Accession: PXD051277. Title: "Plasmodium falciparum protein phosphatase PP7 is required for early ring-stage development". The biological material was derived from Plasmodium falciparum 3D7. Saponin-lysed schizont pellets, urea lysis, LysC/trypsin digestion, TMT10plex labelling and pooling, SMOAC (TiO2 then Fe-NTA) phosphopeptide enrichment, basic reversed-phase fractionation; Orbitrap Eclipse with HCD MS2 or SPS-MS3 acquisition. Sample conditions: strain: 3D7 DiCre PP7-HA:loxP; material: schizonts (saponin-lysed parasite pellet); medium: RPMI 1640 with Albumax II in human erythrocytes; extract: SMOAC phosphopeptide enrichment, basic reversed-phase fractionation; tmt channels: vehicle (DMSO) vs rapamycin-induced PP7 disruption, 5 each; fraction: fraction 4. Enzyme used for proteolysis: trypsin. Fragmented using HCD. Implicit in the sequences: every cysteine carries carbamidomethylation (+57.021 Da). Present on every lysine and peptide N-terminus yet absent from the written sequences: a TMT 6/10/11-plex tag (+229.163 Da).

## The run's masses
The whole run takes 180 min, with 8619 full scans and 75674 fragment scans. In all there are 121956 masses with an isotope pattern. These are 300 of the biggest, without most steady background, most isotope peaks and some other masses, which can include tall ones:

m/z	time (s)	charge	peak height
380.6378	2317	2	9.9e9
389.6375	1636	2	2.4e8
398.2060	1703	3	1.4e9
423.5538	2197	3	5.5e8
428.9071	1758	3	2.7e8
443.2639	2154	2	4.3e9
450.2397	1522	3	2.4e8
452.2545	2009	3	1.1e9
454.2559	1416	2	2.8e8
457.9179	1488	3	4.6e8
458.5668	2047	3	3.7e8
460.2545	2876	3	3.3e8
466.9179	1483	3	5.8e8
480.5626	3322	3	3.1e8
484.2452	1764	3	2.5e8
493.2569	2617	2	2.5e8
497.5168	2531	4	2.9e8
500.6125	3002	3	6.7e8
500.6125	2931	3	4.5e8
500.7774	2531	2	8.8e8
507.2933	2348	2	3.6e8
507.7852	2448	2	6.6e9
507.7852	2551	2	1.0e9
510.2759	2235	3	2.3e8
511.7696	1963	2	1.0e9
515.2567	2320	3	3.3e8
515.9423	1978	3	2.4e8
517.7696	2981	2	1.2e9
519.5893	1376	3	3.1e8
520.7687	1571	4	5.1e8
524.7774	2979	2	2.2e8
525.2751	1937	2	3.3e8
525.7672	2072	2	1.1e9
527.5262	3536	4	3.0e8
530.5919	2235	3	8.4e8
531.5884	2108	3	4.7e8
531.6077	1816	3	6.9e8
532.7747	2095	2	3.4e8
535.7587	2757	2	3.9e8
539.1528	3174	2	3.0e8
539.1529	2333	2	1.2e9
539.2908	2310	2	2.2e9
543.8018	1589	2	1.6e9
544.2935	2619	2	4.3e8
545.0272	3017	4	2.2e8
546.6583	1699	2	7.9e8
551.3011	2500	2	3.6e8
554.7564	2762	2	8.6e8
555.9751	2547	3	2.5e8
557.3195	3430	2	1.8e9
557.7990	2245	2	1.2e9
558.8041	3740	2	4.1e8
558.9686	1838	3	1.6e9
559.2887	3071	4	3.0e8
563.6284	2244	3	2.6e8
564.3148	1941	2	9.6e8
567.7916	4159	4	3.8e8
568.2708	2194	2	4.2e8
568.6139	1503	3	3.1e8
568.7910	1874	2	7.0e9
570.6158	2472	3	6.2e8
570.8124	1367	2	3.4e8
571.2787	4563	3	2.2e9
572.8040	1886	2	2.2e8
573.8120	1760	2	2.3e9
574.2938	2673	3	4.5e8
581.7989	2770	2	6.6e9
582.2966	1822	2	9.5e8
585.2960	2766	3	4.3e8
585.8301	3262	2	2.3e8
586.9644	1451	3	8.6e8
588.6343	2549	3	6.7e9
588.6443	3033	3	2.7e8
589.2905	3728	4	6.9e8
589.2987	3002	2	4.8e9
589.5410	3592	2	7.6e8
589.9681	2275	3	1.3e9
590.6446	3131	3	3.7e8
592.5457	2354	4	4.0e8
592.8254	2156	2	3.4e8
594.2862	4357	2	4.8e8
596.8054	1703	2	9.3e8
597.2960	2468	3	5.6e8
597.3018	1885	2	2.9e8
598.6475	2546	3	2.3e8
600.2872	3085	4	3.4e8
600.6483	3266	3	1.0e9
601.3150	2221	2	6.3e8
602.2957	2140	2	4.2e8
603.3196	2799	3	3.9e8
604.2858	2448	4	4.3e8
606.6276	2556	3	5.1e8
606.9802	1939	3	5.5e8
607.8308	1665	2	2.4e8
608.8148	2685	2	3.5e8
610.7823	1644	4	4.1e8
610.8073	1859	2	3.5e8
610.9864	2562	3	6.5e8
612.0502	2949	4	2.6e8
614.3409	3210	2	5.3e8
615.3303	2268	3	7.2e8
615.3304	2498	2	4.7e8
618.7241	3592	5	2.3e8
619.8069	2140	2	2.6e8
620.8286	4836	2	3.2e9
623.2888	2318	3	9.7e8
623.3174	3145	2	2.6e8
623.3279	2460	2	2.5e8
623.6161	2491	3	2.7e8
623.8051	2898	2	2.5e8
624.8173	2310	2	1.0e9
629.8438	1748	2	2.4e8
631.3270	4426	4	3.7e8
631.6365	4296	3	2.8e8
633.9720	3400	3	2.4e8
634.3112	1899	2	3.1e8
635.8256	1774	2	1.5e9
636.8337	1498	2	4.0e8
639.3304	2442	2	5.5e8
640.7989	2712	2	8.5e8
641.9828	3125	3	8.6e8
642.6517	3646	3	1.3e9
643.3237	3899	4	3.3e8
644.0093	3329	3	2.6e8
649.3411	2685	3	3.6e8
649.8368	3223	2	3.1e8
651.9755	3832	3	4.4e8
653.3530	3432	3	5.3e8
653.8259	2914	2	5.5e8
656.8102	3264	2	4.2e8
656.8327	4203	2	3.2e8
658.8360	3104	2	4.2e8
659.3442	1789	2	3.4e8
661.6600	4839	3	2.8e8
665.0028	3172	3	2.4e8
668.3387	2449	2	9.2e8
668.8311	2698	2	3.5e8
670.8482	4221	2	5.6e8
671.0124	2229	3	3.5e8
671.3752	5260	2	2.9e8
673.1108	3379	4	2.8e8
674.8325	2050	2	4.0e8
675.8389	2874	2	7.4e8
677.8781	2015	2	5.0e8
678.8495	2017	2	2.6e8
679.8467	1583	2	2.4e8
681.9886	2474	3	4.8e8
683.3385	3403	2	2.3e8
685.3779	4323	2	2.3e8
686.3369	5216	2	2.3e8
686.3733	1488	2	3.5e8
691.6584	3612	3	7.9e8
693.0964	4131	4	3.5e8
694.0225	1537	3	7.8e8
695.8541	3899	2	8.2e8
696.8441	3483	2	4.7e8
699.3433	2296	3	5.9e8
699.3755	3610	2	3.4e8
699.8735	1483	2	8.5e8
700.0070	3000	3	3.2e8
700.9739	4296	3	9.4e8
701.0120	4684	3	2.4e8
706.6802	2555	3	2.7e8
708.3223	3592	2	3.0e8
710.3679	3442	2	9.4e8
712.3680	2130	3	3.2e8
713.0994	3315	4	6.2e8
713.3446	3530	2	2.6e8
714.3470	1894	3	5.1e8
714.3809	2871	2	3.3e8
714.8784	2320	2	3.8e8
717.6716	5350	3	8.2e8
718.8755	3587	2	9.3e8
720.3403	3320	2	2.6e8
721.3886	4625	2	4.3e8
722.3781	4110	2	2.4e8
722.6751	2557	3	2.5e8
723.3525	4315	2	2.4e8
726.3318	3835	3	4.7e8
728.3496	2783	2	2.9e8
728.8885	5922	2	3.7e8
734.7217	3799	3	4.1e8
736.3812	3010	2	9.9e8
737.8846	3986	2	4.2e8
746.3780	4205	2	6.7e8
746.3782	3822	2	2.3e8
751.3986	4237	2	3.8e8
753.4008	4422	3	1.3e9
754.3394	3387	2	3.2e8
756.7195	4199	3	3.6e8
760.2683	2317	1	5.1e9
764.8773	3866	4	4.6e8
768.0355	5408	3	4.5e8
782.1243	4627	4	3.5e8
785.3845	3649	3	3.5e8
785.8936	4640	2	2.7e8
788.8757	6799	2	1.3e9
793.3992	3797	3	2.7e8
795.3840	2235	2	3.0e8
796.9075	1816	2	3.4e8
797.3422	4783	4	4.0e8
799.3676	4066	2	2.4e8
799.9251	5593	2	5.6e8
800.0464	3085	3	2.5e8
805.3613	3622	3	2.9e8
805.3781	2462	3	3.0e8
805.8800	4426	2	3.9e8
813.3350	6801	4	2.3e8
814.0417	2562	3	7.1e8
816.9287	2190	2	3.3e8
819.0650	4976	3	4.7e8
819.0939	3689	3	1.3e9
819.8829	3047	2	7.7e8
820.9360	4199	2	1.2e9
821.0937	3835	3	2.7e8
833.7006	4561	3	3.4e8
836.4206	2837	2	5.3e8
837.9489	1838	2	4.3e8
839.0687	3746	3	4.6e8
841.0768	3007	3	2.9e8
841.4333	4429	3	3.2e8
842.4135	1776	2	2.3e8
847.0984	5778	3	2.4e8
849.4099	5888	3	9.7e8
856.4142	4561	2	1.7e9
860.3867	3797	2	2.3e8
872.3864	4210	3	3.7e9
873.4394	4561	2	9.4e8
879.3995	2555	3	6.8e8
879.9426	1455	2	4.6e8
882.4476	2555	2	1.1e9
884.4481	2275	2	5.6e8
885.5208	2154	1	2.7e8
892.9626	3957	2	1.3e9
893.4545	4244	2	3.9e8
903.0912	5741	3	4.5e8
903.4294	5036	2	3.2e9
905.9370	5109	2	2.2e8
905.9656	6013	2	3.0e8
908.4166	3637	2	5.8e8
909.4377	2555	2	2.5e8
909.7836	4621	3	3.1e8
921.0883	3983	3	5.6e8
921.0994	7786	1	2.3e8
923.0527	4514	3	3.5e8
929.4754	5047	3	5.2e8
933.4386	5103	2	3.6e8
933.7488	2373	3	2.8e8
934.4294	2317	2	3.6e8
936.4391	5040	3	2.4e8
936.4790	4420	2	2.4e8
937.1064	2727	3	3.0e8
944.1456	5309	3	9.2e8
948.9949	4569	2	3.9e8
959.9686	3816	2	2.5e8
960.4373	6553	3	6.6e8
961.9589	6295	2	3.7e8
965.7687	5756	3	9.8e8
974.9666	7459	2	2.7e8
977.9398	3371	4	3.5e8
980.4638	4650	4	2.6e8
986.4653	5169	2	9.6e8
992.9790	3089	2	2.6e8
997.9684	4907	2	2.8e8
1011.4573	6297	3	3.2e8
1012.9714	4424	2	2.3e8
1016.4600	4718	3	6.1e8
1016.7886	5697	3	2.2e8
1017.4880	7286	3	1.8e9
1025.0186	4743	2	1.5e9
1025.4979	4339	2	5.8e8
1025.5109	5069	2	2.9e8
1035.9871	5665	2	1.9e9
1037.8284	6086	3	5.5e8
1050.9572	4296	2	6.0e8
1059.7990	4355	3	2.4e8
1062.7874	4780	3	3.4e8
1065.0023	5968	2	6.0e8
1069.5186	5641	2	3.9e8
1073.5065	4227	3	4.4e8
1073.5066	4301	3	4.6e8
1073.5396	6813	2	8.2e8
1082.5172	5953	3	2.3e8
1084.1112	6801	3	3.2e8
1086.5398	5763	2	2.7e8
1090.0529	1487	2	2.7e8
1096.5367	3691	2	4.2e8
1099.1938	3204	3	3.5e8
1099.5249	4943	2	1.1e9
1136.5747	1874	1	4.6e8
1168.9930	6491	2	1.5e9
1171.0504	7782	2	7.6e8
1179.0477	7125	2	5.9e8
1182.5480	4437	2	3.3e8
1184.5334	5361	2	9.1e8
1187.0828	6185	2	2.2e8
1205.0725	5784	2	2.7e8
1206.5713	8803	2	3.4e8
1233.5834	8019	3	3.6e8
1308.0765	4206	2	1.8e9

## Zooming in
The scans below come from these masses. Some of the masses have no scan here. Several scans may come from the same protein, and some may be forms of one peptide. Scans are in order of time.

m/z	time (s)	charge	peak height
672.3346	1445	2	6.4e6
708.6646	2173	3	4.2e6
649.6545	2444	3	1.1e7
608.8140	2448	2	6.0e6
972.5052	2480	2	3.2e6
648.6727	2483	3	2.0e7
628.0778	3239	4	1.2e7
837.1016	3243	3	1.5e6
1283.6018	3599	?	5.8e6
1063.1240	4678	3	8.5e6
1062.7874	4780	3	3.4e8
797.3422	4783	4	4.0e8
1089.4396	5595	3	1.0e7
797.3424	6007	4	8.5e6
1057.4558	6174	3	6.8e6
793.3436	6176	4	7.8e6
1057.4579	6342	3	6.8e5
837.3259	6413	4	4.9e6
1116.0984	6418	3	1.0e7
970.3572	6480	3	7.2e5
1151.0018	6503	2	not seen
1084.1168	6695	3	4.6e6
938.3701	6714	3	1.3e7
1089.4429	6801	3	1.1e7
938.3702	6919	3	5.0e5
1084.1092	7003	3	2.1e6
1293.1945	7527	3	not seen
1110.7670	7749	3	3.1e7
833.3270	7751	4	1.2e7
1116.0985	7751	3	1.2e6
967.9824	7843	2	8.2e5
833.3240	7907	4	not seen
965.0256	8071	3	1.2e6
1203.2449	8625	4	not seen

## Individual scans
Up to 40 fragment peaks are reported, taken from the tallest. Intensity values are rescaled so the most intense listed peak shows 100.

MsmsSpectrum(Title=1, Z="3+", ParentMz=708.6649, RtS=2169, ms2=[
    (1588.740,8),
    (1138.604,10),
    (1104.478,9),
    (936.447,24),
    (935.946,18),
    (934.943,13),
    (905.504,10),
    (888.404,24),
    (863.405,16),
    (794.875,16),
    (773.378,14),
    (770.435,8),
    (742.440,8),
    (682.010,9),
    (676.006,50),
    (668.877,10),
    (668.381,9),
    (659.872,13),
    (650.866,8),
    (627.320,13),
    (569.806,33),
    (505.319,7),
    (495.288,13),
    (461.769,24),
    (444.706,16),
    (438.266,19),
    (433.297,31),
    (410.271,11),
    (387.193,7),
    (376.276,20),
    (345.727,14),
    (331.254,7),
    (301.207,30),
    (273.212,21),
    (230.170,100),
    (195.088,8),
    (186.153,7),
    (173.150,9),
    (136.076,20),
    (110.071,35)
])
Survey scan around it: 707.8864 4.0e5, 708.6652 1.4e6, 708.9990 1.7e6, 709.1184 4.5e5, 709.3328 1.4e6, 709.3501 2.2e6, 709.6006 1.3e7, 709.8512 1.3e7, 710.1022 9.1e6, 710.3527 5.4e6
Ions assigned:
intact tag 230.17
parent-H3PO4^3 676.01
immonium H 110.07
y8-H3PO4^2 569.81
y2 433.30
b1 301.21
b6 888.40
y6-H3PO4^2 461.77
a1 273.21
immonium Y 136.08
y1 376.28
b2 438.27
y13-H3PO4^2 863.41
b6^2 444.71
y12-H3PO4^2 794.88
y4^2 345.73
b5 773.38
y9-H3PO4^2 627.32
b3 495.29
a2 410.27
y8-H3PO4 1138.60
b8 1104.48
y12-H3PO4 1588.74
internal-HG 195.09
b5^2 387.19
First choice: AHGYDDSEYS(+79.97)TRGK
Estimated confidence: 0.85
Alternative assignments: AHGYDDSEYST(+79.97)RGK 0.15

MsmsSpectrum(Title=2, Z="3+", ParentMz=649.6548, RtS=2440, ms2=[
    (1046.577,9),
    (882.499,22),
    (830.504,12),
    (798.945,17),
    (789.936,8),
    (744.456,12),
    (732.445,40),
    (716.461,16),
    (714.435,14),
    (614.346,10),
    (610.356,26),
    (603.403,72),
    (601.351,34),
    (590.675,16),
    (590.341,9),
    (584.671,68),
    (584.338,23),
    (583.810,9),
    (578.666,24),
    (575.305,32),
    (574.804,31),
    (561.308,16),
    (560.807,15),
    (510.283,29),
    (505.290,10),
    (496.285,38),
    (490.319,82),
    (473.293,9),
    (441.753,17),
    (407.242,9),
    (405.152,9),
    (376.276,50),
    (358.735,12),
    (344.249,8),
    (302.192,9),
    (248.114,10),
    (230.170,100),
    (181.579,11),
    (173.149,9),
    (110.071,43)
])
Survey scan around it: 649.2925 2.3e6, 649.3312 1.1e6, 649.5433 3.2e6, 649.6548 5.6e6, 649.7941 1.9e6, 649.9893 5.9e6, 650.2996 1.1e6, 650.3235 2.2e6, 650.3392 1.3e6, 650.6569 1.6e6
Ions assigned:
intact tag 230.17
y2 490.32
y3 603.40
y1 376.28
immonium H 110.07
y4 732.45
a5 716.46
y4-H2O 714.44
b5 744.46
b4-NH3 614.35
b6-H3PO4^2 407.24
y2-NH3 473.29
First choice: RGSTLS(+79.97)S(+79.97)HEINK
Estimated confidence: 0.98
Alternative assignments: n/a

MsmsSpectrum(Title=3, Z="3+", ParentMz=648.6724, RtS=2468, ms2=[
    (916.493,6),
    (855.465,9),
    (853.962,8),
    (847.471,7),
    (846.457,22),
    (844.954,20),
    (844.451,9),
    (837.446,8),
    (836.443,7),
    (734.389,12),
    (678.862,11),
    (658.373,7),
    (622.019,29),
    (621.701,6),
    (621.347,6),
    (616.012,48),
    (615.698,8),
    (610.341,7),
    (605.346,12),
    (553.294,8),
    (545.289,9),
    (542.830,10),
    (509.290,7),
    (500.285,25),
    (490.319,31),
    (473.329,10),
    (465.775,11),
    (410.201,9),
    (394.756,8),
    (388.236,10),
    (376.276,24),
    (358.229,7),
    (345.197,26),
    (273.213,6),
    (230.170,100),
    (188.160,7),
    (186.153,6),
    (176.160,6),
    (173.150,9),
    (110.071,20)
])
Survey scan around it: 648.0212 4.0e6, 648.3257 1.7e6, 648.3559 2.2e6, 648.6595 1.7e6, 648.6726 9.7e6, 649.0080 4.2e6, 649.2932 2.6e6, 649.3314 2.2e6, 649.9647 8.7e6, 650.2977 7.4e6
Ions assigned:
intact tag 230.17
parent-H3PO4^3 616.01
y2 490.32
b1 345.20
b5-H3PO4^2 500.29
y1 376.28
y4 734.39
y3 605.35
b8-H3PO4^2 678.86
b4^2 465.78
y5 847.47
y6-H3PO4 916.49
b7-H3PO4^2 621.35
First choice: DNKNS(+79.97)IEDNK
Estimated confidence: 0.99
Alternative assignments: n/a

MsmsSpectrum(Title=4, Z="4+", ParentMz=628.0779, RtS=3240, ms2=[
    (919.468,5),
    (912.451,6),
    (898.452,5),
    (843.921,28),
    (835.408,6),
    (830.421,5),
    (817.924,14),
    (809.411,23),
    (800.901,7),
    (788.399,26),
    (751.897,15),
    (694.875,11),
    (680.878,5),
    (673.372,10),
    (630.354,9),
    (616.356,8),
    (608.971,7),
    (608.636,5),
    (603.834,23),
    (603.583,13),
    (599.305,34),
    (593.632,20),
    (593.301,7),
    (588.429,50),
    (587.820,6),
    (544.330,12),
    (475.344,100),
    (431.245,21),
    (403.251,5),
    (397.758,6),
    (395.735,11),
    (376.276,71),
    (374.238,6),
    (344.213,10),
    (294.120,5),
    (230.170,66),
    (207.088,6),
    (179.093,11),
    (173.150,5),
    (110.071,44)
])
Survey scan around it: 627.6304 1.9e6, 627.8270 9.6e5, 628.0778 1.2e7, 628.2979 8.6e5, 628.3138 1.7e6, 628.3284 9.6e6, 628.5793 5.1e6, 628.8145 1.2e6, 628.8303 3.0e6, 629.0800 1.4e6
Ions assigned:
y2 475.34
y1 376.28
intact tag 230.17
y3 588.43
immonium H 110.07
b11-H3PO4^2 843.92
b5 788.40
parent-H3PO4^4+i 603.83
b10^2 809.41
b2 431.25
b9^2 751.90
parent-H3PO4^4 603.58
b3 544.33
b8^2 694.88
b4 673.37
b1 344.21
b7^2 630.35
b10-NH3^2 800.90
y5-H3PO4^2 397.76
b12-H3PO4^2 912.45
a2 403.25
First choice: NSIEDNKENDS(+79.97)HLVK
Estimated confidence: 0.99
Alternative assignments: n/a

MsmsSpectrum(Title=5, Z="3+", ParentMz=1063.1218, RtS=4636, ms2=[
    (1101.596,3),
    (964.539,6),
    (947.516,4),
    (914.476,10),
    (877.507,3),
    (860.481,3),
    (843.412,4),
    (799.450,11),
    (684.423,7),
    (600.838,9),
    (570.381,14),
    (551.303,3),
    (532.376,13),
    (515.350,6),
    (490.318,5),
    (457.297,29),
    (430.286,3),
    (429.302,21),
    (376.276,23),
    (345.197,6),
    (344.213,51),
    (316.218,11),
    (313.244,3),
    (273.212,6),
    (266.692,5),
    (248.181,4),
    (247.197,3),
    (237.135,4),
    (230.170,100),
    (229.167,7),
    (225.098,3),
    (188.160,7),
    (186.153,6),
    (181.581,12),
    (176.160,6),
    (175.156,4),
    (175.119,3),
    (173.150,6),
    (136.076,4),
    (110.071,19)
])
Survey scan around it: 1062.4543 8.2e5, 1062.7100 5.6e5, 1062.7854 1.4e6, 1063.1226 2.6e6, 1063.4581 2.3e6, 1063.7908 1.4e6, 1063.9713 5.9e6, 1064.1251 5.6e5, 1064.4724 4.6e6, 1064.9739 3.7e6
Ions assigned:
intact tag 230.17
b1 344.21
b2 457.30
y1 376.28
a2 429.30
immonium H 110.07
b3 570.38
y2 532.38
a1 316.22
b5 799.45
b6 914.48
b4 684.42
y2-NH3 515.35
y6-CH4SO 964.54
y2^2 266.69
internal-VH 237.14
y7-CH4SO 1101.60
internal-HS 225.10
y5-CH4SO 877.51
First choice: NILNDDGS(+79.97)S(+79.97)DGNDTDVHSM(+15.99)FDRK via the M+1 peak
Estimated confidence: 0.30
Alternative assignments: NILNDDGS(+79.97)SDGNDT(+79.97)DVHSM(+15.99)FDRK via the M+1 peak 0.10; NILNDDGSS(+79.97)DGNDT(+79.97)DVHSM(+15.99)FDRK via the M+1 peak 0.10; NILNDDGS(+79.97)SDGNDTDVHS(+79.97)M(+15.99)FDRK via the M+1 peak 0.10

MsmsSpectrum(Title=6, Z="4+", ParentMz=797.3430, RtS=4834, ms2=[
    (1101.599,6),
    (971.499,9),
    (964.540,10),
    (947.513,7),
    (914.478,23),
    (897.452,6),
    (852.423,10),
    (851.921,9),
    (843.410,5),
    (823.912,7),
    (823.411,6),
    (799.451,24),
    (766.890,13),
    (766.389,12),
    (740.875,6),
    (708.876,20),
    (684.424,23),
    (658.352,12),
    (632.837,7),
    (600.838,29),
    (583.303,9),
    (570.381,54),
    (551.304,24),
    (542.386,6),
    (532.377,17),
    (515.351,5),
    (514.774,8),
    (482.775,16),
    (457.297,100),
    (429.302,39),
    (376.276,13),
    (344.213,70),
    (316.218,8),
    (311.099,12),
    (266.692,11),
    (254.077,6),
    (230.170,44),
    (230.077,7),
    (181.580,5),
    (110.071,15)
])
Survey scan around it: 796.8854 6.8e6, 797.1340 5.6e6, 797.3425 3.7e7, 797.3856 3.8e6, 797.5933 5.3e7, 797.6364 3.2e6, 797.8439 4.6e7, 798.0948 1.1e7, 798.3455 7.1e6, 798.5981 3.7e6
Ions assigned:
b2 457.30
b1 344.21
b3 570.38
intact tag 230.17
a2 429.30
y8-CH4SO^2 600.84
b5 799.45
y7-CH4SO^2 551.30
b6 914.48
b4 684.42
y10-CH4SO^2 708.88
y2 532.38
y6-CH4SO^2 482.78
immonium H 110.07
y1 376.28
y2^2 266.69
y6-CH4SO 964.54
b7 971.50
y7^2 583.30
a1 316.22
y6^2 514.77
internal-ND 230.08
y8^2 632.84
y7-CH4SO 1101.60
y10^2 740.88
b6-NH3 897.45
a3 542.39
y2-NH3 515.35
First choice: NILNDDGS(+79.97)S(+79.97)DGNDTDVHSM(+15.99)FDRK
Estimated confidence: 0.90
Alternative assignments: n/a

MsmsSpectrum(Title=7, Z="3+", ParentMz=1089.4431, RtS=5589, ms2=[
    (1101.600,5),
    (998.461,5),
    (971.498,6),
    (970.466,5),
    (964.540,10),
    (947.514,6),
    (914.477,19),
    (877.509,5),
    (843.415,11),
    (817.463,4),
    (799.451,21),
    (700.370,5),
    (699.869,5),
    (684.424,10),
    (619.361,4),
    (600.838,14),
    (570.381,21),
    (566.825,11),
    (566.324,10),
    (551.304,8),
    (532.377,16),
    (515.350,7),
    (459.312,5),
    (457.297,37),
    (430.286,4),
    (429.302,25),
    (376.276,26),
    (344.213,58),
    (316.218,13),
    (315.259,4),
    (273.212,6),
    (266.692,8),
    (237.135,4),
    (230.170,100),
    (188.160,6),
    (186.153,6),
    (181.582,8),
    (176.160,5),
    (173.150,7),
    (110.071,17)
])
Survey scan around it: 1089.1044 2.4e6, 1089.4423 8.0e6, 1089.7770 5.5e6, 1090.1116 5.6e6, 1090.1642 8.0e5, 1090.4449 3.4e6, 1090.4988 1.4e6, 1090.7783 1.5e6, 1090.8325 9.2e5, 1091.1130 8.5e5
Ions assigned:
intact tag 230.17
b1 344.21
b2 457.30
y1 376.28
a2 429.30
b3 570.38
b5 799.45
b6 914.48
immonium H 110.07
y2 532.38
a1 316.22
b4 684.42
y2^2 266.69
y2-NH3 515.35
b7 971.50
y5-CH4SO 877.51
internal-VH 237.14
First choice: NILNDDGSS(+79.97)DGNDT(+79.97)DVHS(+79.97)M(+15.99)FDRK
Estimated confidence: 0.25
Alternative assignments: NILNDDGS(+79.97)S(+79.97)DGNDTDVHS(+79.97)M(+15.99)FDRK 0.25; NILNDDGS(+79.97)S(+79.97)DGNDT(+79.97)DVHSM(+15.99)FDRK 0.20; NILNDDGS(+79.97)SDGNDT(+79.97)DVHS(+79.97)M(+15.99)FDRK 0.15

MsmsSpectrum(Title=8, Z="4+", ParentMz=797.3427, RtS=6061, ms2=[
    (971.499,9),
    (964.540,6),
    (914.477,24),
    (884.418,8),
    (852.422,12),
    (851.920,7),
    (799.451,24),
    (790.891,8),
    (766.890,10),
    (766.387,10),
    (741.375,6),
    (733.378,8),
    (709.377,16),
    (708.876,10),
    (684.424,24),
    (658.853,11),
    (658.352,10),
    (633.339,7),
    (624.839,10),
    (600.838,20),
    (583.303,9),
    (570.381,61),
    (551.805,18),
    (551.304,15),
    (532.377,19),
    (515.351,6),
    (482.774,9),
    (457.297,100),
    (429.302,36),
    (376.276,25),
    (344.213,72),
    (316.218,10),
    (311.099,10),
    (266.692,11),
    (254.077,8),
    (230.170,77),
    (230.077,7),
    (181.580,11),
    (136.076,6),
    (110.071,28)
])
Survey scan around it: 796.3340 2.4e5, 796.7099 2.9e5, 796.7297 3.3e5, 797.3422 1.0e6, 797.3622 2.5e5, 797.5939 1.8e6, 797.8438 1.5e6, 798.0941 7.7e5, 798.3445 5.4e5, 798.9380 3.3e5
Ions assigned:
b2 457.30
intact tag 230.17
b1 344.21
b3 570.38
a2 429.30
immonium H 110.07
y1 376.28
b6 914.48
b5 799.45
b4 684.42
y2 532.38
y7-CH4SO^2+i 551.81
y7-CH4SO^2 551.30
y2^2 266.69
a1 316.22
b7 971.50
y7^2 583.30
internal-ND 230.08
y6-CH4SO 964.54
y2-NH3 515.35
First choice: NILNDDGS(+79.97)S(+79.97)DGNDTDVHSM(+15.99)FDRK
Estimated confidence: 0.30
Alternative assignments: NILNDDGSS(+79.97)DGNDT(+79.97)DVHSM(+15.99)FDRK 0.25; NILNDDGS(+79.97)SDGNDT(+79.97)DVHSM(+15.99)FDRK 0.20; NILNDDGSS(+79.97)DGNDTDVHS(+79.97)M(+15.99)FDRK 0.05

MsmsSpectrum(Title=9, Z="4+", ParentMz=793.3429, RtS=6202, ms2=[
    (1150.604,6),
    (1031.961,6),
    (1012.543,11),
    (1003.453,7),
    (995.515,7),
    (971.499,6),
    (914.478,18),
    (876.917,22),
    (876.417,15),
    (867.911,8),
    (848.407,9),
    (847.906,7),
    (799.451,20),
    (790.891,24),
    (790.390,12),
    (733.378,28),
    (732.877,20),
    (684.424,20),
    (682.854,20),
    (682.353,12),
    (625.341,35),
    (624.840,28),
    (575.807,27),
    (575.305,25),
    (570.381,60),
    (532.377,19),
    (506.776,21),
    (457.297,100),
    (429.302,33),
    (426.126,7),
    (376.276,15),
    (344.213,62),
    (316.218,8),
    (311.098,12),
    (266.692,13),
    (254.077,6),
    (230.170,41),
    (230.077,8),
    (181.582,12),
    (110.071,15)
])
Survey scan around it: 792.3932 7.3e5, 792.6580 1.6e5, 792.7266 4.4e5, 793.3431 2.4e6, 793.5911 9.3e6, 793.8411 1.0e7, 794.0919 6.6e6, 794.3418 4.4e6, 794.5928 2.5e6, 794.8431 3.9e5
Relative to scan 6, the neutral mass is about 16.00 Da lighter. The peaks in common include that scan's b3, b4, b5, b6, b7, y1, y2 and y2^2. Moved by the same mass, divided by the ion's charge: scan 6's y6^2 to 506.78, y7^2 to 575.31, y8^2 to 624.84, y10^2 to 732.88.
Ions assigned:
b2 457.30
b1 344.21
b3 570.38
intact tag 230.17
y8^2+i 625.34
a2 429.30
y10^2+i 733.38
y8^2 624.84
y7^2+i 575.81
y7^2 575.31
y6^2 506.78
y10^2 732.88
b4 684.42
b5 799.45
y2 532.38
b6 914.48
immonium H 110.07
y1 376.28
y2^2 266.69
y11^2 790.39
y9^2 682.35
y6 1012.54
a1 316.22
internal-ND 230.08
y6-NH3 995.52
b7 971.50
First choice: NILNDDGS(+79.97)S(+79.97)DGNDTDVHSMFDRK
Estimated confidence: 0.98
Alternative assignments: n/a

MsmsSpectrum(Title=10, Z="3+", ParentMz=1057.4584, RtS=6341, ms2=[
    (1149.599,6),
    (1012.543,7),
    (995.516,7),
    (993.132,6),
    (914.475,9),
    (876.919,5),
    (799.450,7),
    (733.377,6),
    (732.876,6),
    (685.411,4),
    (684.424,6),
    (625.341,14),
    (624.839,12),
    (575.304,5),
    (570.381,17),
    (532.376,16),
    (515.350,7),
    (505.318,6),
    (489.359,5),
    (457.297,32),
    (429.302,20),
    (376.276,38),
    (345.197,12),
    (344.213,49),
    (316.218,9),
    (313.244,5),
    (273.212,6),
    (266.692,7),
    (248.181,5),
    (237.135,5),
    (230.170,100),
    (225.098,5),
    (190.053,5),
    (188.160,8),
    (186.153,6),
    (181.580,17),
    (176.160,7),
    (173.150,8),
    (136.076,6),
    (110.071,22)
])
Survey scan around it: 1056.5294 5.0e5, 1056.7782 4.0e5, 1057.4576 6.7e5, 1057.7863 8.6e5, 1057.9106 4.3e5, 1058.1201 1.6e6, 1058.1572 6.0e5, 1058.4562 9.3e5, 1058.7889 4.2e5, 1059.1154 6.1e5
Same neutral mass as scan 9, in a different charge state, but 2 min later. Recurring here: that scan's b6, y1, y2, y2^2, y6, y7^2, y8^2 and y10^2.
Ions assigned:
intact tag 230.17
b1 344.21
y1 376.28
b2 457.30
immonium H 110.07
a2 429.30
b3 570.38
y2 532.38
y8^2+i 625.34
y8^2 624.84
b6 914.48
a1 316.22
b5 799.45
y6 1012.54
y2-NH3 515.35
y6-NH3 995.52
y2^2 266.69
b4 684.42
y7 1149.60
y10^2+i 733.38
y10^2 732.88
internal-VH 237.14
y7^2 575.30
internal-HS 225.10
First choice: NILNDDGS(+79.97)S(+79.97)DGNDTDVHSMFDRK
Estimated confidence: 0.95
Alternative assignments: n/a

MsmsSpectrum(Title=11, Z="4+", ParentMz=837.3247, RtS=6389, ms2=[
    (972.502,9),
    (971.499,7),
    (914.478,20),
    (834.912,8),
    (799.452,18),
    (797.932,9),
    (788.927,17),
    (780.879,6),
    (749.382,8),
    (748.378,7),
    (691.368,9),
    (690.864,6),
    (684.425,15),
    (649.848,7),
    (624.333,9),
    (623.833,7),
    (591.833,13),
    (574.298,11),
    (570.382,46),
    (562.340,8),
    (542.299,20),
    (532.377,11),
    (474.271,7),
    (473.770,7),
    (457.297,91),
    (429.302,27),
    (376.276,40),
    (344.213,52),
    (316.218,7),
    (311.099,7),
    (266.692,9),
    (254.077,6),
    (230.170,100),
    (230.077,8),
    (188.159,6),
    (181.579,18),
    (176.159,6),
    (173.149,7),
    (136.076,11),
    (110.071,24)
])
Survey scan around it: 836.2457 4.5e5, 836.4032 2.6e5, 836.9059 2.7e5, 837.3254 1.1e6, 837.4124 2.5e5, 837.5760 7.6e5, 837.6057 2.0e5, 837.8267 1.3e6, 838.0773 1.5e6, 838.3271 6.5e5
Against scan 6, this peptide measures about 159.93 Da heavier. The peaks in common include scan 6's b3, b4, b5, b6, b7, y1, y2 and y2^2.
Ions assigned:
intact tag 230.17
b2 457.30
b1 344.21
b3 570.38
y1 376.28
a2 429.30
immonium H 110.07
b6 914.48
b5 799.45
b4 684.43
y7-H3PO4^2 574.30
y2 532.38
y8-H3PO4^2+i 624.33
y2^2 266.69
internal-ND 230.08
a1 316.22
b7 971.50
y8-H3PO4^2 623.83
First choice: NILNDDGS(+79.97)S(+79.97)DGNDT(+79.97)DVHS(+79.97)M(+15.99)FDRK
Estimated confidence: 0.85
Alternative assignments: n/a

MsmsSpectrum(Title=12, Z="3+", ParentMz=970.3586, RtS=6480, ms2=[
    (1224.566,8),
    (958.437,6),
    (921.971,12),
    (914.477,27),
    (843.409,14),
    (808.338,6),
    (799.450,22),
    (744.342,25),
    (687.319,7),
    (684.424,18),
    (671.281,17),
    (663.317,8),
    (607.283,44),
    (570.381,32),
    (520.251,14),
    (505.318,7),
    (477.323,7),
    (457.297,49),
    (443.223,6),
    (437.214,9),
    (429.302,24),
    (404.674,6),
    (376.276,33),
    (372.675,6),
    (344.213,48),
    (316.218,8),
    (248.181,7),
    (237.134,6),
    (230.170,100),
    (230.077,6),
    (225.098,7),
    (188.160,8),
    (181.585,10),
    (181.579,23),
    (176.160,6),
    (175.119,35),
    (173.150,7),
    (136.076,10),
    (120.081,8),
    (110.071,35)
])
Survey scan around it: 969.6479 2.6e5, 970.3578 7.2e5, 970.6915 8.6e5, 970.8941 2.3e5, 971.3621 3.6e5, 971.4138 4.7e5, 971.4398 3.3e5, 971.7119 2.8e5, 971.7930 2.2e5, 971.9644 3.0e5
Relative to scan 6, this peptide measures about 277.29 Da lighter. The peaks in common include scan 6's b1, b2, b3, b4, b5 and b6.
Ions assigned:
intact tag 230.17
b2 457.30
b1 344.21
y5-CH4SO 607.28
immonium H 110.07
y1 175.12
b3 570.38
b6 914.48
y6-CH4SO 744.34
a2 429.30
b5 799.45
b4 684.42
y5 671.28
y7-CH4SO 843.41
y4-CH4SO 520.25
y3 437.21
immonium F 120.08
a1 316.22
internal-HS 225.10
y6^2 404.67
y6 808.34
y6-CH4SO^2 372.68
y8-CH4SO 958.44
internal-VH 237.13
internal-ND 230.08
First choice: NILNDDGS(+79.97)S(+79.97)DGNDT(+79.97)DVHSM(+15.99)FDR
Estimated confidence: 0.75
Alternative assignments: n/a

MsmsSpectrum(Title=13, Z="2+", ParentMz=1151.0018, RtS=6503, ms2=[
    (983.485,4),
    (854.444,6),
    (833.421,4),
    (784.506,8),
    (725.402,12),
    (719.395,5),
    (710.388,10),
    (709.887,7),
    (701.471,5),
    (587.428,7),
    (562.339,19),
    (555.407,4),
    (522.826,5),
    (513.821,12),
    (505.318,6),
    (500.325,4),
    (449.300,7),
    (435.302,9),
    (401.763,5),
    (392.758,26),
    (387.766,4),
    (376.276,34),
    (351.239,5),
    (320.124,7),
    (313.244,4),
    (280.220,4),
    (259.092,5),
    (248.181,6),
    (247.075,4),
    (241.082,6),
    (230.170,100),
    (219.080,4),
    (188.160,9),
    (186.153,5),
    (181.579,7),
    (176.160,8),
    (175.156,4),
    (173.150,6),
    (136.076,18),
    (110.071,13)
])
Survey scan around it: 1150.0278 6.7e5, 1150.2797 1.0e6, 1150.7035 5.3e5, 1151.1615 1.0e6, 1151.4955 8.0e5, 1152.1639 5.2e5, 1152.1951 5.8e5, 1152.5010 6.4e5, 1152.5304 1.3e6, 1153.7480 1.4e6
Ions assigned: no ion series assigned
First choice: unknown

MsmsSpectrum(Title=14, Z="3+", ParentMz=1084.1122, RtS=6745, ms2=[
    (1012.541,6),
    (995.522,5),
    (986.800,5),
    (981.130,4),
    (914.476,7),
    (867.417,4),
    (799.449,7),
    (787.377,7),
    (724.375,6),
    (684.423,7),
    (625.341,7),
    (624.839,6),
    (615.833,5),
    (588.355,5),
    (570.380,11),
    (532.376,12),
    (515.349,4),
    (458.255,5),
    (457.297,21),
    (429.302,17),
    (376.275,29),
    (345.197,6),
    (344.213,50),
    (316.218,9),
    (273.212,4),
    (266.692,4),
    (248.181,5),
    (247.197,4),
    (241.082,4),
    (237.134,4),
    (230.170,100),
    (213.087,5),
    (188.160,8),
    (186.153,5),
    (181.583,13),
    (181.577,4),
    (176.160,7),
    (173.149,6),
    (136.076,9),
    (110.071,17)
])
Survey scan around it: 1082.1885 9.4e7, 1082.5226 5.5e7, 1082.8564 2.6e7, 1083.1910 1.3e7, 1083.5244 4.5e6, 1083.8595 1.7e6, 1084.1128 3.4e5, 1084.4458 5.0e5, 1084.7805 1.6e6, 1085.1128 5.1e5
Relative to scan 10, the neutral mass is about 79.96 Da heavier. Shared peaks include that scan's b4, b5, b6, y1, y2, y2^2, y6 and y8^2.
Ions assigned:
intact tag 230.17
b1 344.21
y1 376.28
b2 457.30
immonium H 110.07
a2 429.30
y2 532.38
b3 570.38
a1 316.22
b5 799.45
y8^2+i 625.34
b6 914.48
b4 684.42
y6 1012.54
y8^2 624.84
y6-NH3 995.52
y8-H2O^2 615.83
y2-NH3 515.35
y2^2 266.69
internal-VH 237.13
First choice: NILNDDGS(+79.97)S(+79.97)DGNDT(+79.97)DVHSMFDRK
Estimated confidence: 0.70
Alternative assignments: n/a

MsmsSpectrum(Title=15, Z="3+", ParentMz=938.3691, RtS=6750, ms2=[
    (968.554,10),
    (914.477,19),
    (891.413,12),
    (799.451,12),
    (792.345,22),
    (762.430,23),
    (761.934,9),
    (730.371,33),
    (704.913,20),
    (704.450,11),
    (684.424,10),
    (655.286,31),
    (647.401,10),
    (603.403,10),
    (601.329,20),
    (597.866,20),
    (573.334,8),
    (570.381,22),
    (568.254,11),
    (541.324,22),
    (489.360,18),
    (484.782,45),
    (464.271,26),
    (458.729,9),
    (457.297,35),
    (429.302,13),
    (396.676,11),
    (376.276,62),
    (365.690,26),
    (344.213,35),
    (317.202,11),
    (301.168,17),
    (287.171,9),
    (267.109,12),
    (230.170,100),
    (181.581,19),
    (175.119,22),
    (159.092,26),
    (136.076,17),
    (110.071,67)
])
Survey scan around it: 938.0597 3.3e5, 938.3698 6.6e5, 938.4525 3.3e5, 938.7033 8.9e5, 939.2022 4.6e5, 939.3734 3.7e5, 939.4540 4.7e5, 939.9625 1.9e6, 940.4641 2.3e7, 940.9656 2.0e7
Ions assigned:
intact tag 230.17
immonium H 110.07
b1 344.21
b2 457.30
y5 655.29
y6 792.35
y1 175.12
b3 570.38
b6 914.48
a2 429.30
b5 799.45
y7 891.41
y4 568.25
y6^2 396.68
b4 684.42
First choice: NILNDDGS(+79.97)S(+79.97)DGNDTDVHSMFDR
Estimated confidence: 0.40
Alternative assignments: NILNDDGSS(+79.97)DGNDT(+79.97)DVHSMFDR 0.30; NILNDDGS(+79.97)SDGNDT(+79.97)DVHSMFDR 0.30

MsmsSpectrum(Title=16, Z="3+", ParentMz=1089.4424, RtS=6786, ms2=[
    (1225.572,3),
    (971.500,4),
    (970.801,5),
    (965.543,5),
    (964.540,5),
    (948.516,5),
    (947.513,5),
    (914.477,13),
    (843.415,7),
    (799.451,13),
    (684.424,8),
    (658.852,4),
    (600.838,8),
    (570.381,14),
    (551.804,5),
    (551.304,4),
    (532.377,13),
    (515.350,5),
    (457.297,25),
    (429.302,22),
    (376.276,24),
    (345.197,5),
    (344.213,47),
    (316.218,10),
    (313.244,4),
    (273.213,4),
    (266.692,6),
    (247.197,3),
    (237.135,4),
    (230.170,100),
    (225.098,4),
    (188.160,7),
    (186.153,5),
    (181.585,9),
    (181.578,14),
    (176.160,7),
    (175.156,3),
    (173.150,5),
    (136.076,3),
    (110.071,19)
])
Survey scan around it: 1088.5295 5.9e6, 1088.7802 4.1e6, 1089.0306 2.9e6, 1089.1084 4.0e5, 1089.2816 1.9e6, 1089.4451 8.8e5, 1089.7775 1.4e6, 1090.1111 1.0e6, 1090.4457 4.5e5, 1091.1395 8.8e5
Ions assigned:
intact tag 230.17
b1 344.21
b2 457.30
y1 376.28
a2 429.30
immonium H 110.07
b3 570.38
y2 532.38
b5 799.45
b6 914.48
a1 316.22
b4 684.42
y2^2 266.69
y2-NH3 515.35
y6-CH4SO+i 965.54
y6-CH4SO 964.54
internal-VH 237.14
internal-HS 225.10
b7 971.50
First choice: NILNDDGS(+79.97)S(+79.97)DGNDT(+79.97)DVHSM(+15.99)FDRK
Estimated confidence: 0.25
Alternative assignments: NILNDDGS(+79.97)S(+79.97)DGNDTDVHS(+79.97)M(+15.99)FDRK 0.20; NILNDDGSS(+79.97)DGNDT(+79.97)DVHS(+79.97)M(+15.99)FDRK 0.20; NILNDDGS(+79.97)SDGNDT(+79.97)DVHS(+79.97)M(+15.99)FDRK 0.15

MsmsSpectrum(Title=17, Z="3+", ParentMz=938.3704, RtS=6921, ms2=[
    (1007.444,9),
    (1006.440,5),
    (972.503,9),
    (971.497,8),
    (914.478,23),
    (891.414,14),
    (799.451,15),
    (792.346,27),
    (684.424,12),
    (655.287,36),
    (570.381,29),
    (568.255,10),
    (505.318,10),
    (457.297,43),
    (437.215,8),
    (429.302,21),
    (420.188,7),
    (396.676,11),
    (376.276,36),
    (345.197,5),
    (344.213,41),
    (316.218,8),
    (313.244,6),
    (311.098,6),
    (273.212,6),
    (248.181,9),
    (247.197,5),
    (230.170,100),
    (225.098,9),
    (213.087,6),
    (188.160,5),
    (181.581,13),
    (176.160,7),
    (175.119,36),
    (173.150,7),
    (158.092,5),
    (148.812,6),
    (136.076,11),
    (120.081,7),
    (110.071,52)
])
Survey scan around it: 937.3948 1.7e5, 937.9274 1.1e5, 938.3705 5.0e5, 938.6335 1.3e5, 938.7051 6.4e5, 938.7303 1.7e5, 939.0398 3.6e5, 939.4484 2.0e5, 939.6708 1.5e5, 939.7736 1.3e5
Ions assigned:
intact tag 230.17
immonium H 110.07
b2 457.30
b1 344.21
y5 655.29
y1 175.12
b3 570.38
y6 792.35
b6 914.48
a2 429.30
b5 799.45
y7 891.41
b4 684.42
y6^2 396.68
y4 568.26
b7+i 972.50
internal-HS 225.10
y3 437.22
a1 316.22
b7 971.50
immonium F 120.08
y3-NH3 420.19
y1-NH3 158.09
y8 1006.44
First choice: NILNDDGSS(+79.97)DGNDT(+79.97)DVHSMFDR
Estimated confidence: 0.40
Alternative assignments: NILNDDGS(+79.97)S(+79.97)DGNDTDVHSMFDR 0.30; NILNDDGS(+79.97)SDGNDT(+79.97)DVHSMFDR 0.25

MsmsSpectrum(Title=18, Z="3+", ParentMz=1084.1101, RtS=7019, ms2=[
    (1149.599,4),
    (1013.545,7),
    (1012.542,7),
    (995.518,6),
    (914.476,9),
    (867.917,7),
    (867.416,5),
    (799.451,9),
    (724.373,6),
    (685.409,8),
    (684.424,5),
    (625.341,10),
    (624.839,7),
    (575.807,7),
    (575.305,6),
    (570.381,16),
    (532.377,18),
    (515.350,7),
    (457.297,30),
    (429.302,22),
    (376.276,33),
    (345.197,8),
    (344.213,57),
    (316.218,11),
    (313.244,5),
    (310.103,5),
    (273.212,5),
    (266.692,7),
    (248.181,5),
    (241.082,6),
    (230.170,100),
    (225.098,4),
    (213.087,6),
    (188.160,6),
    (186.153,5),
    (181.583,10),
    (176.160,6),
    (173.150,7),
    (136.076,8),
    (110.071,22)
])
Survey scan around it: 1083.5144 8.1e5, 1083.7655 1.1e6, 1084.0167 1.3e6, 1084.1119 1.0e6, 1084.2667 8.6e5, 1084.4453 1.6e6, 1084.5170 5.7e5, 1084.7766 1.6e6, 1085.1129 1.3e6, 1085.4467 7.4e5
Against scan 10, the neutral mass is about 79.96 Da heavier. Shared peaks include that scan's b6, y1, y2, y2^2, y6, y7, y7^2 and y8^2.
Ions assigned:
intact tag 230.17
b1 344.21
y1 376.28
b2 457.30
immonium H 110.07
a2 429.30
y2 532.38
b3 570.38
a1 316.22
y8^2+i 625.34
b5 799.45
b6 914.48
y2-NH3 515.35
y8^2 624.84
y6+i 1013.55
y6 1012.54
y2^2 266.69
y7^2+i 575.81
y7^2 575.31
y6-NH3 995.52
b4 684.42
internal-HS 225.10
y7 1149.60
First choice: NILNDDGS(+79.97)S(+79.97)DGNDT(+79.97)DVHSMFDRK
Estimated confidence: 0.90
Alternative assignments: n/a

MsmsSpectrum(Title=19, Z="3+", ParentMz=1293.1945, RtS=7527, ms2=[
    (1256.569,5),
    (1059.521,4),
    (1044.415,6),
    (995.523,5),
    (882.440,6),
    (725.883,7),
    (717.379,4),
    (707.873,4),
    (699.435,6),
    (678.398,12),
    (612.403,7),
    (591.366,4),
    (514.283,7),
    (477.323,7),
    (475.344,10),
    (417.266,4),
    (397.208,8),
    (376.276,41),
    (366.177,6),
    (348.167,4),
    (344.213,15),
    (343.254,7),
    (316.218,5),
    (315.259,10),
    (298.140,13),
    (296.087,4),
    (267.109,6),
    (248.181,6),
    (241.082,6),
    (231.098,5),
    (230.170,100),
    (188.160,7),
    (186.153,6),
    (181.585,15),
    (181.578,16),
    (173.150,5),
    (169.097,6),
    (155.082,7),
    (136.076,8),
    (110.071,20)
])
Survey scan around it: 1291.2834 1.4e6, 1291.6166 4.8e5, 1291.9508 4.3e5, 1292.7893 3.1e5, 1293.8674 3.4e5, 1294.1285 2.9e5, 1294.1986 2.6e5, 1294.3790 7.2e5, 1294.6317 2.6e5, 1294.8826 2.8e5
Ions assigned:
intact tag 230.17
y1 376.28
b1 344.21
y4 678.40
immonium Y 136.08
b9-H3PO4^2 725.88
b3-H3PO4 514.28
y2 477.32
a1 316.22
a2 417.27
y3 591.37
First choice: NTS(+79.97)YEKASEIVES(+79.97)DMY(+79.97)ES(+79.97)NEDSNTK
Estimated confidence: 0.30
Alternative assignments: NT(+79.97)SYEKASEIVES(+79.97)DMY(+79.97)ES(+79.97)NEDSNTK 0.15; NTSYEKAS(+79.97)EIVES(+79.97)DMY(+79.97)ES(+79.97)NEDSNTK 0.15

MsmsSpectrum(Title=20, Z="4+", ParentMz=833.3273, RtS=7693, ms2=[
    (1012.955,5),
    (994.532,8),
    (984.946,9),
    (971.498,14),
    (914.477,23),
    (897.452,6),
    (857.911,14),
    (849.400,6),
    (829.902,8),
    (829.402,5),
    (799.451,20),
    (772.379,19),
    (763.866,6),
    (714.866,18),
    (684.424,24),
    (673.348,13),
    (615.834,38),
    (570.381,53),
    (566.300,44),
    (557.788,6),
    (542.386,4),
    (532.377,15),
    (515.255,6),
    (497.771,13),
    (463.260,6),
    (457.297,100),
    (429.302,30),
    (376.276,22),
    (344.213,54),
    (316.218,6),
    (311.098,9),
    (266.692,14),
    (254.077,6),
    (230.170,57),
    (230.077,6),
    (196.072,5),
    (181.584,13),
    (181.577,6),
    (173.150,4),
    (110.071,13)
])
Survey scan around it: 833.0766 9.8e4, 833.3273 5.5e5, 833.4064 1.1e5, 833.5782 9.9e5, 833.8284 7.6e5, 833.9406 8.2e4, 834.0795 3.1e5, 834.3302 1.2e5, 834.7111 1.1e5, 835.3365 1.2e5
Relative to scan 18, this peptide measures about 79.97 Da heavier. Recurring here: scan 18's b2, b3, b4, b5, b6, y1, y2 and y2^2.
Ions assigned:
b2 457.30
intact tag 230.17
b1 344.21
b3 570.38
y7-H3PO4^2 566.30
y8-H3PO4^2 615.83
a2 429.30
b4 684.42
b6 914.48
y1 376.28
b5 799.45
y2 532.38
y2^2 266.69
b7 971.50
y6-H3PO4^2 497.77
y9-H3PO4^2 673.35
immonium H 110.07
y6-H3PO4 994.53
y5^2 463.26
internal-ND 230.08
a1 316.22
b6-NH3 897.45
a3 542.39
First choice: NILNDDGS(+79.97)S(+79.97)DGNDT(+79.97)DVHS(+79.97)MFDRK
Estimated confidence: 0.90
Alternative assignments: n/a

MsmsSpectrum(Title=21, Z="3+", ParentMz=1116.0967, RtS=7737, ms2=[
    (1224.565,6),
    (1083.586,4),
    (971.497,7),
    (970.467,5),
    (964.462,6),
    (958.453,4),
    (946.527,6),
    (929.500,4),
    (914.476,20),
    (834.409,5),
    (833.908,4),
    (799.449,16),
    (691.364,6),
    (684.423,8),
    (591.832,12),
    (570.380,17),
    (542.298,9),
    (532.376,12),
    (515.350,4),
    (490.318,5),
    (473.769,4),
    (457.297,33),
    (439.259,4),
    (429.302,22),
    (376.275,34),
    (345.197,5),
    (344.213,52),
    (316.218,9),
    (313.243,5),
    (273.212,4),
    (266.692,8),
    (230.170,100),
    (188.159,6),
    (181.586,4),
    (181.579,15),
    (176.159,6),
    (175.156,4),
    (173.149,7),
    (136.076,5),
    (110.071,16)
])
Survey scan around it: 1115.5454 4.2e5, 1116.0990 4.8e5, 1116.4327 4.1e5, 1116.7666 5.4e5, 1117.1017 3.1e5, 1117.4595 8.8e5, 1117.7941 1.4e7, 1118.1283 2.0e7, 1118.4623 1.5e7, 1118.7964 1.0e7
Same neutral mass as scan 11, in a different charge state, but 22 min later. Shared peaks include scan 11's b3, b4, b5, b6, b7, y1, y2 and y2^2.
Ions assigned:
intact tag 230.17
b1 344.21
y1 376.28
b2 457.30
a2 429.30
b6 914.48
b3 570.38
immonium H 110.07
b5 799.45
y2 532.38
a1 316.22
y2^2 266.69
b4 684.42
b7 971.50
y2-NH3 515.35
First choice: NILNDDGS(+79.97)S(+79.97)DGNDT(+79.97)DVHS(+79.97)M(+15.99)FDRK
Estimated confidence: 0.70
Alternative assignments: n/a

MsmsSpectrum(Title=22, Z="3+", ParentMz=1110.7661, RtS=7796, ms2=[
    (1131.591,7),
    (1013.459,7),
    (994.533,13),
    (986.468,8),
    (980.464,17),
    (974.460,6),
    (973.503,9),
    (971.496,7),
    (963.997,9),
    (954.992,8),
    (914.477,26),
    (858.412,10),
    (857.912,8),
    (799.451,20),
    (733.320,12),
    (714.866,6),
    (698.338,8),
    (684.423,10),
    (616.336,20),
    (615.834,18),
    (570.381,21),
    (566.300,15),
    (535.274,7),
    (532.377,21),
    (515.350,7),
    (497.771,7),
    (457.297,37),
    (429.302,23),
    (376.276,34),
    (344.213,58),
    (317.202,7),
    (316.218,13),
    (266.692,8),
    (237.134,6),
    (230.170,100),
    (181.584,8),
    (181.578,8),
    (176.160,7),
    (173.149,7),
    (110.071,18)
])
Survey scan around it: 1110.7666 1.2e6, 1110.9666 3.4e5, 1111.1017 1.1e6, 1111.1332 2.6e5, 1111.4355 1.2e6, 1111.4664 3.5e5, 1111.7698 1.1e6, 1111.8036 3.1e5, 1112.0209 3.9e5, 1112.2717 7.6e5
The same neutral mass as scan 20, at another charge, but 2 min later. Shared peaks include that scan's b3, b4, b5, b6, b7, y1, y2 and y2^2.
Ions assigned:
intact tag 230.17
b1 344.21
b2 457.30
y1 376.28
b6 914.48
a2 429.30
y2 532.38
b3 570.38
b5 799.45
y8-H3PO4^2+i 616.34
immonium H 110.07
y8-H3PO4^2 615.83
y7-H3PO4^2 566.30
y6-H3PO4 994.53
a1 316.22
b4 684.42
y2^2 266.69
y6-H3PO4^2 497.77
b7 971.50
y7-H3PO4 1131.59
y2-NH3 515.35
internal-VH 237.13
First choice: NILNDDGS(+79.97)S(+79.97)DGNDT(+79.97)DVHS(+79.97)MFDRK
Estimated confidence: 0.85
Alternative assignments: n/a

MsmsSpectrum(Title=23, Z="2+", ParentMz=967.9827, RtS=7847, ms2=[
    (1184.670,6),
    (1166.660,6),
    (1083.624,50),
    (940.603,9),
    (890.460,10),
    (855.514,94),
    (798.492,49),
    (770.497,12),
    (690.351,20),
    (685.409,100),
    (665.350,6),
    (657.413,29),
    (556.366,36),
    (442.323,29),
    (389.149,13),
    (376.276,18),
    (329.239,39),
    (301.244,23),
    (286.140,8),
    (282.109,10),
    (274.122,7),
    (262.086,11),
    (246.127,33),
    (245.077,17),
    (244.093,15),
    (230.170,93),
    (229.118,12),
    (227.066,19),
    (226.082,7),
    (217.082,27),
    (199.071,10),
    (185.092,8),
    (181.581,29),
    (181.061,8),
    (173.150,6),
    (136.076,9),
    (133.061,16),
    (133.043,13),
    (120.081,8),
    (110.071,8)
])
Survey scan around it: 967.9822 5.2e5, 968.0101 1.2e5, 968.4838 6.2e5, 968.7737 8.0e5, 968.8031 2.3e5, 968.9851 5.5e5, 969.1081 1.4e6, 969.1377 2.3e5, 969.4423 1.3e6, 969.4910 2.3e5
Ions assigned:
b4 685.41
b6 855.51
intact tag 230.17
b8 1083.62
b5 798.49
b1 329.24
b3 556.37
internal-CI-CO 246.13
b2 442.32
a4 657.41
internal-DT 217.08
a1 301.24
y2-NH3 245.08
y1 133.06
y2-H2O 244.09
internal-CID 389.15
immonium C(cam) 133.04
a5 770.50
internal-LD 229.12
internal-TC 262.09
internal-DT-H2O 199.07
internal-GLD 286.14
internal-CI 274.12
b9-H2O 1166.66
b9 1184.67
First choice: VLNELGLDTTCIDEN
Estimated confidence: 0.99
Alternative assignments: n/a

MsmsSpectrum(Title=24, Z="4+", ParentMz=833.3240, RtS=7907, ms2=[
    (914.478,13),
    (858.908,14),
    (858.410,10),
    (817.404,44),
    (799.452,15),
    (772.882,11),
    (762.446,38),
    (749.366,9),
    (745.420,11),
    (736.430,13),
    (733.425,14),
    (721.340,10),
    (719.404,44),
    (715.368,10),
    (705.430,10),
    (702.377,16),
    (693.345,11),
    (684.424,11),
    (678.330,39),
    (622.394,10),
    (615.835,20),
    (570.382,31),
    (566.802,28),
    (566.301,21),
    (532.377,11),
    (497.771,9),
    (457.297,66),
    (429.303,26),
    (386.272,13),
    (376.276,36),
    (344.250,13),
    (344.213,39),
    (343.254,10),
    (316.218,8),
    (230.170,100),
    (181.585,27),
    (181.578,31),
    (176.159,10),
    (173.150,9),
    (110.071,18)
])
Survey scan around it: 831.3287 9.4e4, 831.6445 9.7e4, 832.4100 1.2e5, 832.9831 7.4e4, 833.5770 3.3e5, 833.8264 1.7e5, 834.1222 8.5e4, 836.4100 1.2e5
Same neutral mass as scan 22, in a different charge state, but 2 min later. The peaks in common include scan 22's b1, b2, b3, b4, b5, b6, y1 and y2.
Ions assigned:
intact tag 230.17
b2 457.30
b1 344.21
y1 376.28
b3 570.38
y7-H3PO4^2+i 566.80
a2 429.30
y7-H3PO4^2 566.30
y8-H3PO4^2 615.84
immonium H 110.07
b5 799.45
b6 914.48
y2 532.38
b4 684.42
y6-H3PO4^2 497.77
a1 316.22
First choice: NILNDDGS(+79.97)S(+79.97)DGNDT(+79.97)DVHS(+79.97)MFDRK
Estimated confidence: 0.90
Alternative assignments: n/a

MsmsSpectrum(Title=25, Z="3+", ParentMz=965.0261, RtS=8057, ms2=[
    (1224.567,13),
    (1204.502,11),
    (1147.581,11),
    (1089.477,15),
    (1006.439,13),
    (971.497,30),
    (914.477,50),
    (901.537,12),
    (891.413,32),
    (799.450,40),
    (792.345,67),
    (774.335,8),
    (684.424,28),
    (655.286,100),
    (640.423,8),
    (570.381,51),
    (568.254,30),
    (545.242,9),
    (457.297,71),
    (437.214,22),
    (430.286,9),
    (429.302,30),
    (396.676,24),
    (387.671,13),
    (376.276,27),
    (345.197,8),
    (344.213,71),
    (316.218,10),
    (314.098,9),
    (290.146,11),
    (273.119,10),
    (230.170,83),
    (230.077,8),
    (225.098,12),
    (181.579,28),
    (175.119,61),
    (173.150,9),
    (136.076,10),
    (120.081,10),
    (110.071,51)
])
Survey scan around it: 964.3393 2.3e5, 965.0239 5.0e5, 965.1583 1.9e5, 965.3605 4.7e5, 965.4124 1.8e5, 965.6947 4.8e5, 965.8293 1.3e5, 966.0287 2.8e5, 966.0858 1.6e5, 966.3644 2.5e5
Relative to scan 9, the neutral mass is about 277.29 Da lighter. Recurring here: that scan's b1, b2, b3, b4, b5, b6 and b7.
Ions assigned:
y5 655.29
intact tag 230.17
b2 457.30
b1 344.21
y6 792.35
y1 175.12
b3 570.38
immonium H 110.07
b6 914.48
b5 799.45
y7 891.41
b7 971.50
a2 429.30
y4 568.25
b4 684.42
y6^2 396.68
y3 437.21
y9-H3PO4 1089.48
y6-H2O^2 387.67
y8 1006.44
internal-HS 225.10
y2 290.15
y10-H3PO4 1204.50
immonium F 120.08
y2-NH3 273.12
a1 316.22
y9-H3PO4^2 545.24
internal-ND 230.08
y6-H2O 774.34
First choice: NILNDDGS(+79.97)S(+79.97)DGNDT(+79.97)DVHSMFDR
Estimated confidence: 0.85
Alternative assignments: n/a

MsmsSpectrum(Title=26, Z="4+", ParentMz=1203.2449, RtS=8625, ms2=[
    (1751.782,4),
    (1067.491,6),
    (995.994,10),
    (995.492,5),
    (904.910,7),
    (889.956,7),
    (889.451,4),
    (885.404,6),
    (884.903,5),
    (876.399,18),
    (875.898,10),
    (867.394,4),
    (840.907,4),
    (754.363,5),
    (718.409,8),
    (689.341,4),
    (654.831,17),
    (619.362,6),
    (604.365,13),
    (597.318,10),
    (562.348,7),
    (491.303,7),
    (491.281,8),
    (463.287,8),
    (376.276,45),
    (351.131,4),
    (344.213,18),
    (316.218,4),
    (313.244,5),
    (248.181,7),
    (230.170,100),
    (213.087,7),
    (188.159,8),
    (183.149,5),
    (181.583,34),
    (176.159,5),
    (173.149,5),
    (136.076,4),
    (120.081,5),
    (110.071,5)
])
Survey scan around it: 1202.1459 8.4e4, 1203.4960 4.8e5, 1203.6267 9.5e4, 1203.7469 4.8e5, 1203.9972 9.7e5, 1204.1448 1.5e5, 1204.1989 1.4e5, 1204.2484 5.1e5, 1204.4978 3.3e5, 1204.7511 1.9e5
Ions assigned: no ion series assigned
First choice: no peptide assigned

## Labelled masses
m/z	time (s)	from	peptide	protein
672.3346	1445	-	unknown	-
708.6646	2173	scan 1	AHGYDDSEYS(+79.97)TRGK (site uncertain)	AP2 domain transcription factor AP2-O5, putative (Q8IKY0)
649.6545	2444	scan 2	RGSTLS(+79.97)S(+79.97)HEINK	AP2 domain transcription factor AP2-O5, putative (Q8IKY0)
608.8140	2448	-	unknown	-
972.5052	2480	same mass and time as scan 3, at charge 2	DNKNS(+79.97)IEDNK	AP2 domain transcription factor AP2-O5, putative (Q8IKY0)
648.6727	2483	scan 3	DNKNS(+79.97)IEDNK	AP2 domain transcription factor AP2-O5, putative (Q8IKY0)
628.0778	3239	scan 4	NSIEDNKENDS(+79.97)HLVK	AP2 domain transcription factor AP2-O5, putative (Q8IKY0)
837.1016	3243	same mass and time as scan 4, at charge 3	NSIEDNKENDS(+79.97)HLVK	AP2 domain transcription factor AP2-O5, putative (Q8IKY0)
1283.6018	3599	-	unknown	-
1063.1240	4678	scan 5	NILNDDGS(+79.97)S(+79.97)DGNDTDVHSM(+15.99)FDRK via the M+1 peak (only a guess)	cAMP-dependent protein kinase regulatory subunit (Q7KQK0), if the peptide is right
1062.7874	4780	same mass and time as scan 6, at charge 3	NILNDDGS(+79.97)S(+79.97)DGNDTDVHSM(+15.99)FDRK	cAMP-dependent protein kinase regulatory subunit (Q7KQK0)
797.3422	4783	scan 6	NILNDDGS(+79.97)S(+79.97)DGNDTDVHSM(+15.99)FDRK	cAMP-dependent protein kinase regulatory subunit (Q7KQK0)
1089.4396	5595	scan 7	NILNDDGSS(+79.97)DGNDT(+79.97)DVHS(+79.97)M(+15.99)FDRK (site uncertain)	cAMP-dependent protein kinase regulatory subunit (Q7KQK0)
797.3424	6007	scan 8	NILNDDGS(+79.97)S(+79.97)DGNDTDVHSM(+15.99)FDRK (only a guess)	cAMP-dependent protein kinase regulatory subunit (Q7KQK0), if the peptide is right
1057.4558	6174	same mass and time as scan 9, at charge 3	NILNDDGS(+79.97)S(+79.97)DGNDTDVHSMFDRK	cAMP-dependent protein kinase regulatory subunit (Q7KQK0)
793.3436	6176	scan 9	NILNDDGS(+79.97)S(+79.97)DGNDTDVHSMFDRK	cAMP-dependent protein kinase regulatory subunit (Q7KQK0)
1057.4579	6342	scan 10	NILNDDGS(+79.97)S(+79.97)DGNDTDVHSMFDRK	cAMP-dependent protein kinase regulatory subunit (Q7KQK0)
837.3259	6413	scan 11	NILNDDGS(+79.97)S(+79.97)DGNDT(+79.97)DVHS(+79.97)M(+15.99)FDRK	cAMP-dependent protein kinase regulatory subunit (Q7KQK0)
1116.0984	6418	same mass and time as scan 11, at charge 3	NILNDDGS(+79.97)S(+79.97)DGNDT(+79.97)DVHS(+79.97)M(+15.99)FDRK	cAMP-dependent protein kinase regulatory subunit (Q7KQK0)
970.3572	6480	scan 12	NILNDDGS(+79.97)S(+79.97)DGNDT(+79.97)DVHSM(+15.99)FDR (uncertain)	cAMP-dependent protein kinase regulatory subunit (Q7KQK0), if the peptide is right
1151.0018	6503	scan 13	unknown	-
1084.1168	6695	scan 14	NILNDDGS(+79.97)S(+79.97)DGNDT(+79.97)DVHSMFDRK (uncertain)	cAMP-dependent protein kinase regulatory subunit (Q7KQK0), if the peptide is right
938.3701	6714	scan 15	NILNDDGS(+79.97)S(+79.97)DGNDTDVHSMFDR (site uncertain)	cAMP-dependent protein kinase regulatory subunit (Q7KQK0)
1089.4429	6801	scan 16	NILNDDGS(+79.97)S(+79.97)DGNDT(+79.97)DVHSM(+15.99)FDRK (site uncertain)	cAMP-dependent protein kinase regulatory subunit (Q7KQK0)
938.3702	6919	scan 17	NILNDDGSS(+79.97)DGNDT(+79.97)DVHSMFDR (site uncertain)	cAMP-dependent protein kinase regulatory subunit (Q7KQK0)
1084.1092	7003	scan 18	NILNDDGS(+79.97)S(+79.97)DGNDT(+79.97)DVHSMFDRK	cAMP-dependent protein kinase regulatory subunit (Q7KQK0)
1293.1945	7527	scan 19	NTS(+79.97)YEKASEIVES(+79.97)DMY(+79.97)ES(+79.97)NEDSNTK (only a guess)	AP2 domain transcription factor AP2-O5, putative (Q8IKY0), if the peptide is right
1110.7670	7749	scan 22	NILNDDGS(+79.97)S(+79.97)DGNDT(+79.97)DVHS(+79.97)MFDRK	cAMP-dependent protein kinase regulatory subunit (Q7KQK0)
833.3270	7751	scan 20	NILNDDGS(+79.97)S(+79.97)DGNDT(+79.97)DVHS(+79.97)MFDRK	cAMP-dependent protein kinase regulatory subunit (Q7KQK0)
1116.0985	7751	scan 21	NILNDDGS(+79.97)S(+79.97)DGNDT(+79.97)DVHS(+79.97)M(+15.99)FDRK (uncertain)	cAMP-dependent protein kinase regulatory subunit (Q7KQK0), if the peptide is right
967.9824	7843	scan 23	VLNELGLDTTCIDEN	cAMP-dependent protein kinase regulatory subunit (Q7KQK0)
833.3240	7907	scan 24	NILNDDGS(+79.97)S(+79.97)DGNDT(+79.97)DVHS(+79.97)MFDRK	cAMP-dependent protein kinase regulatory subunit (Q7KQK0)
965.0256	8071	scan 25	NILNDDGS(+79.97)S(+79.97)DGNDT(+79.97)DVHSMFDR	cAMP-dependent protein kinase regulatory subunit (Q7KQK0)
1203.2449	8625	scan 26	unknown	-

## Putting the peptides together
- Scans 1, 2, 3 and 4: 4 peptides of AP2 domain transcription factor AP2-O5, putative (PF3D7_1449500, Q8IKY0). These scans cover residues 6-23, 239-250 and 585-598 of its 715 residues. Scan 19 may belong here too.
- Scans 6, 7, 9, 10, 11, 15, 16, 17, 18, 20, 22, 23, 24 and 25: 3 peptides of cAMP-dependent protein kinase regulatory subunit (PF3D7_1223100, Q7KQK0). These scans cover residues 106-128 and 427-441 of its 441 residues. Scans 5, 8, 12, 14 and 21 may belong here too.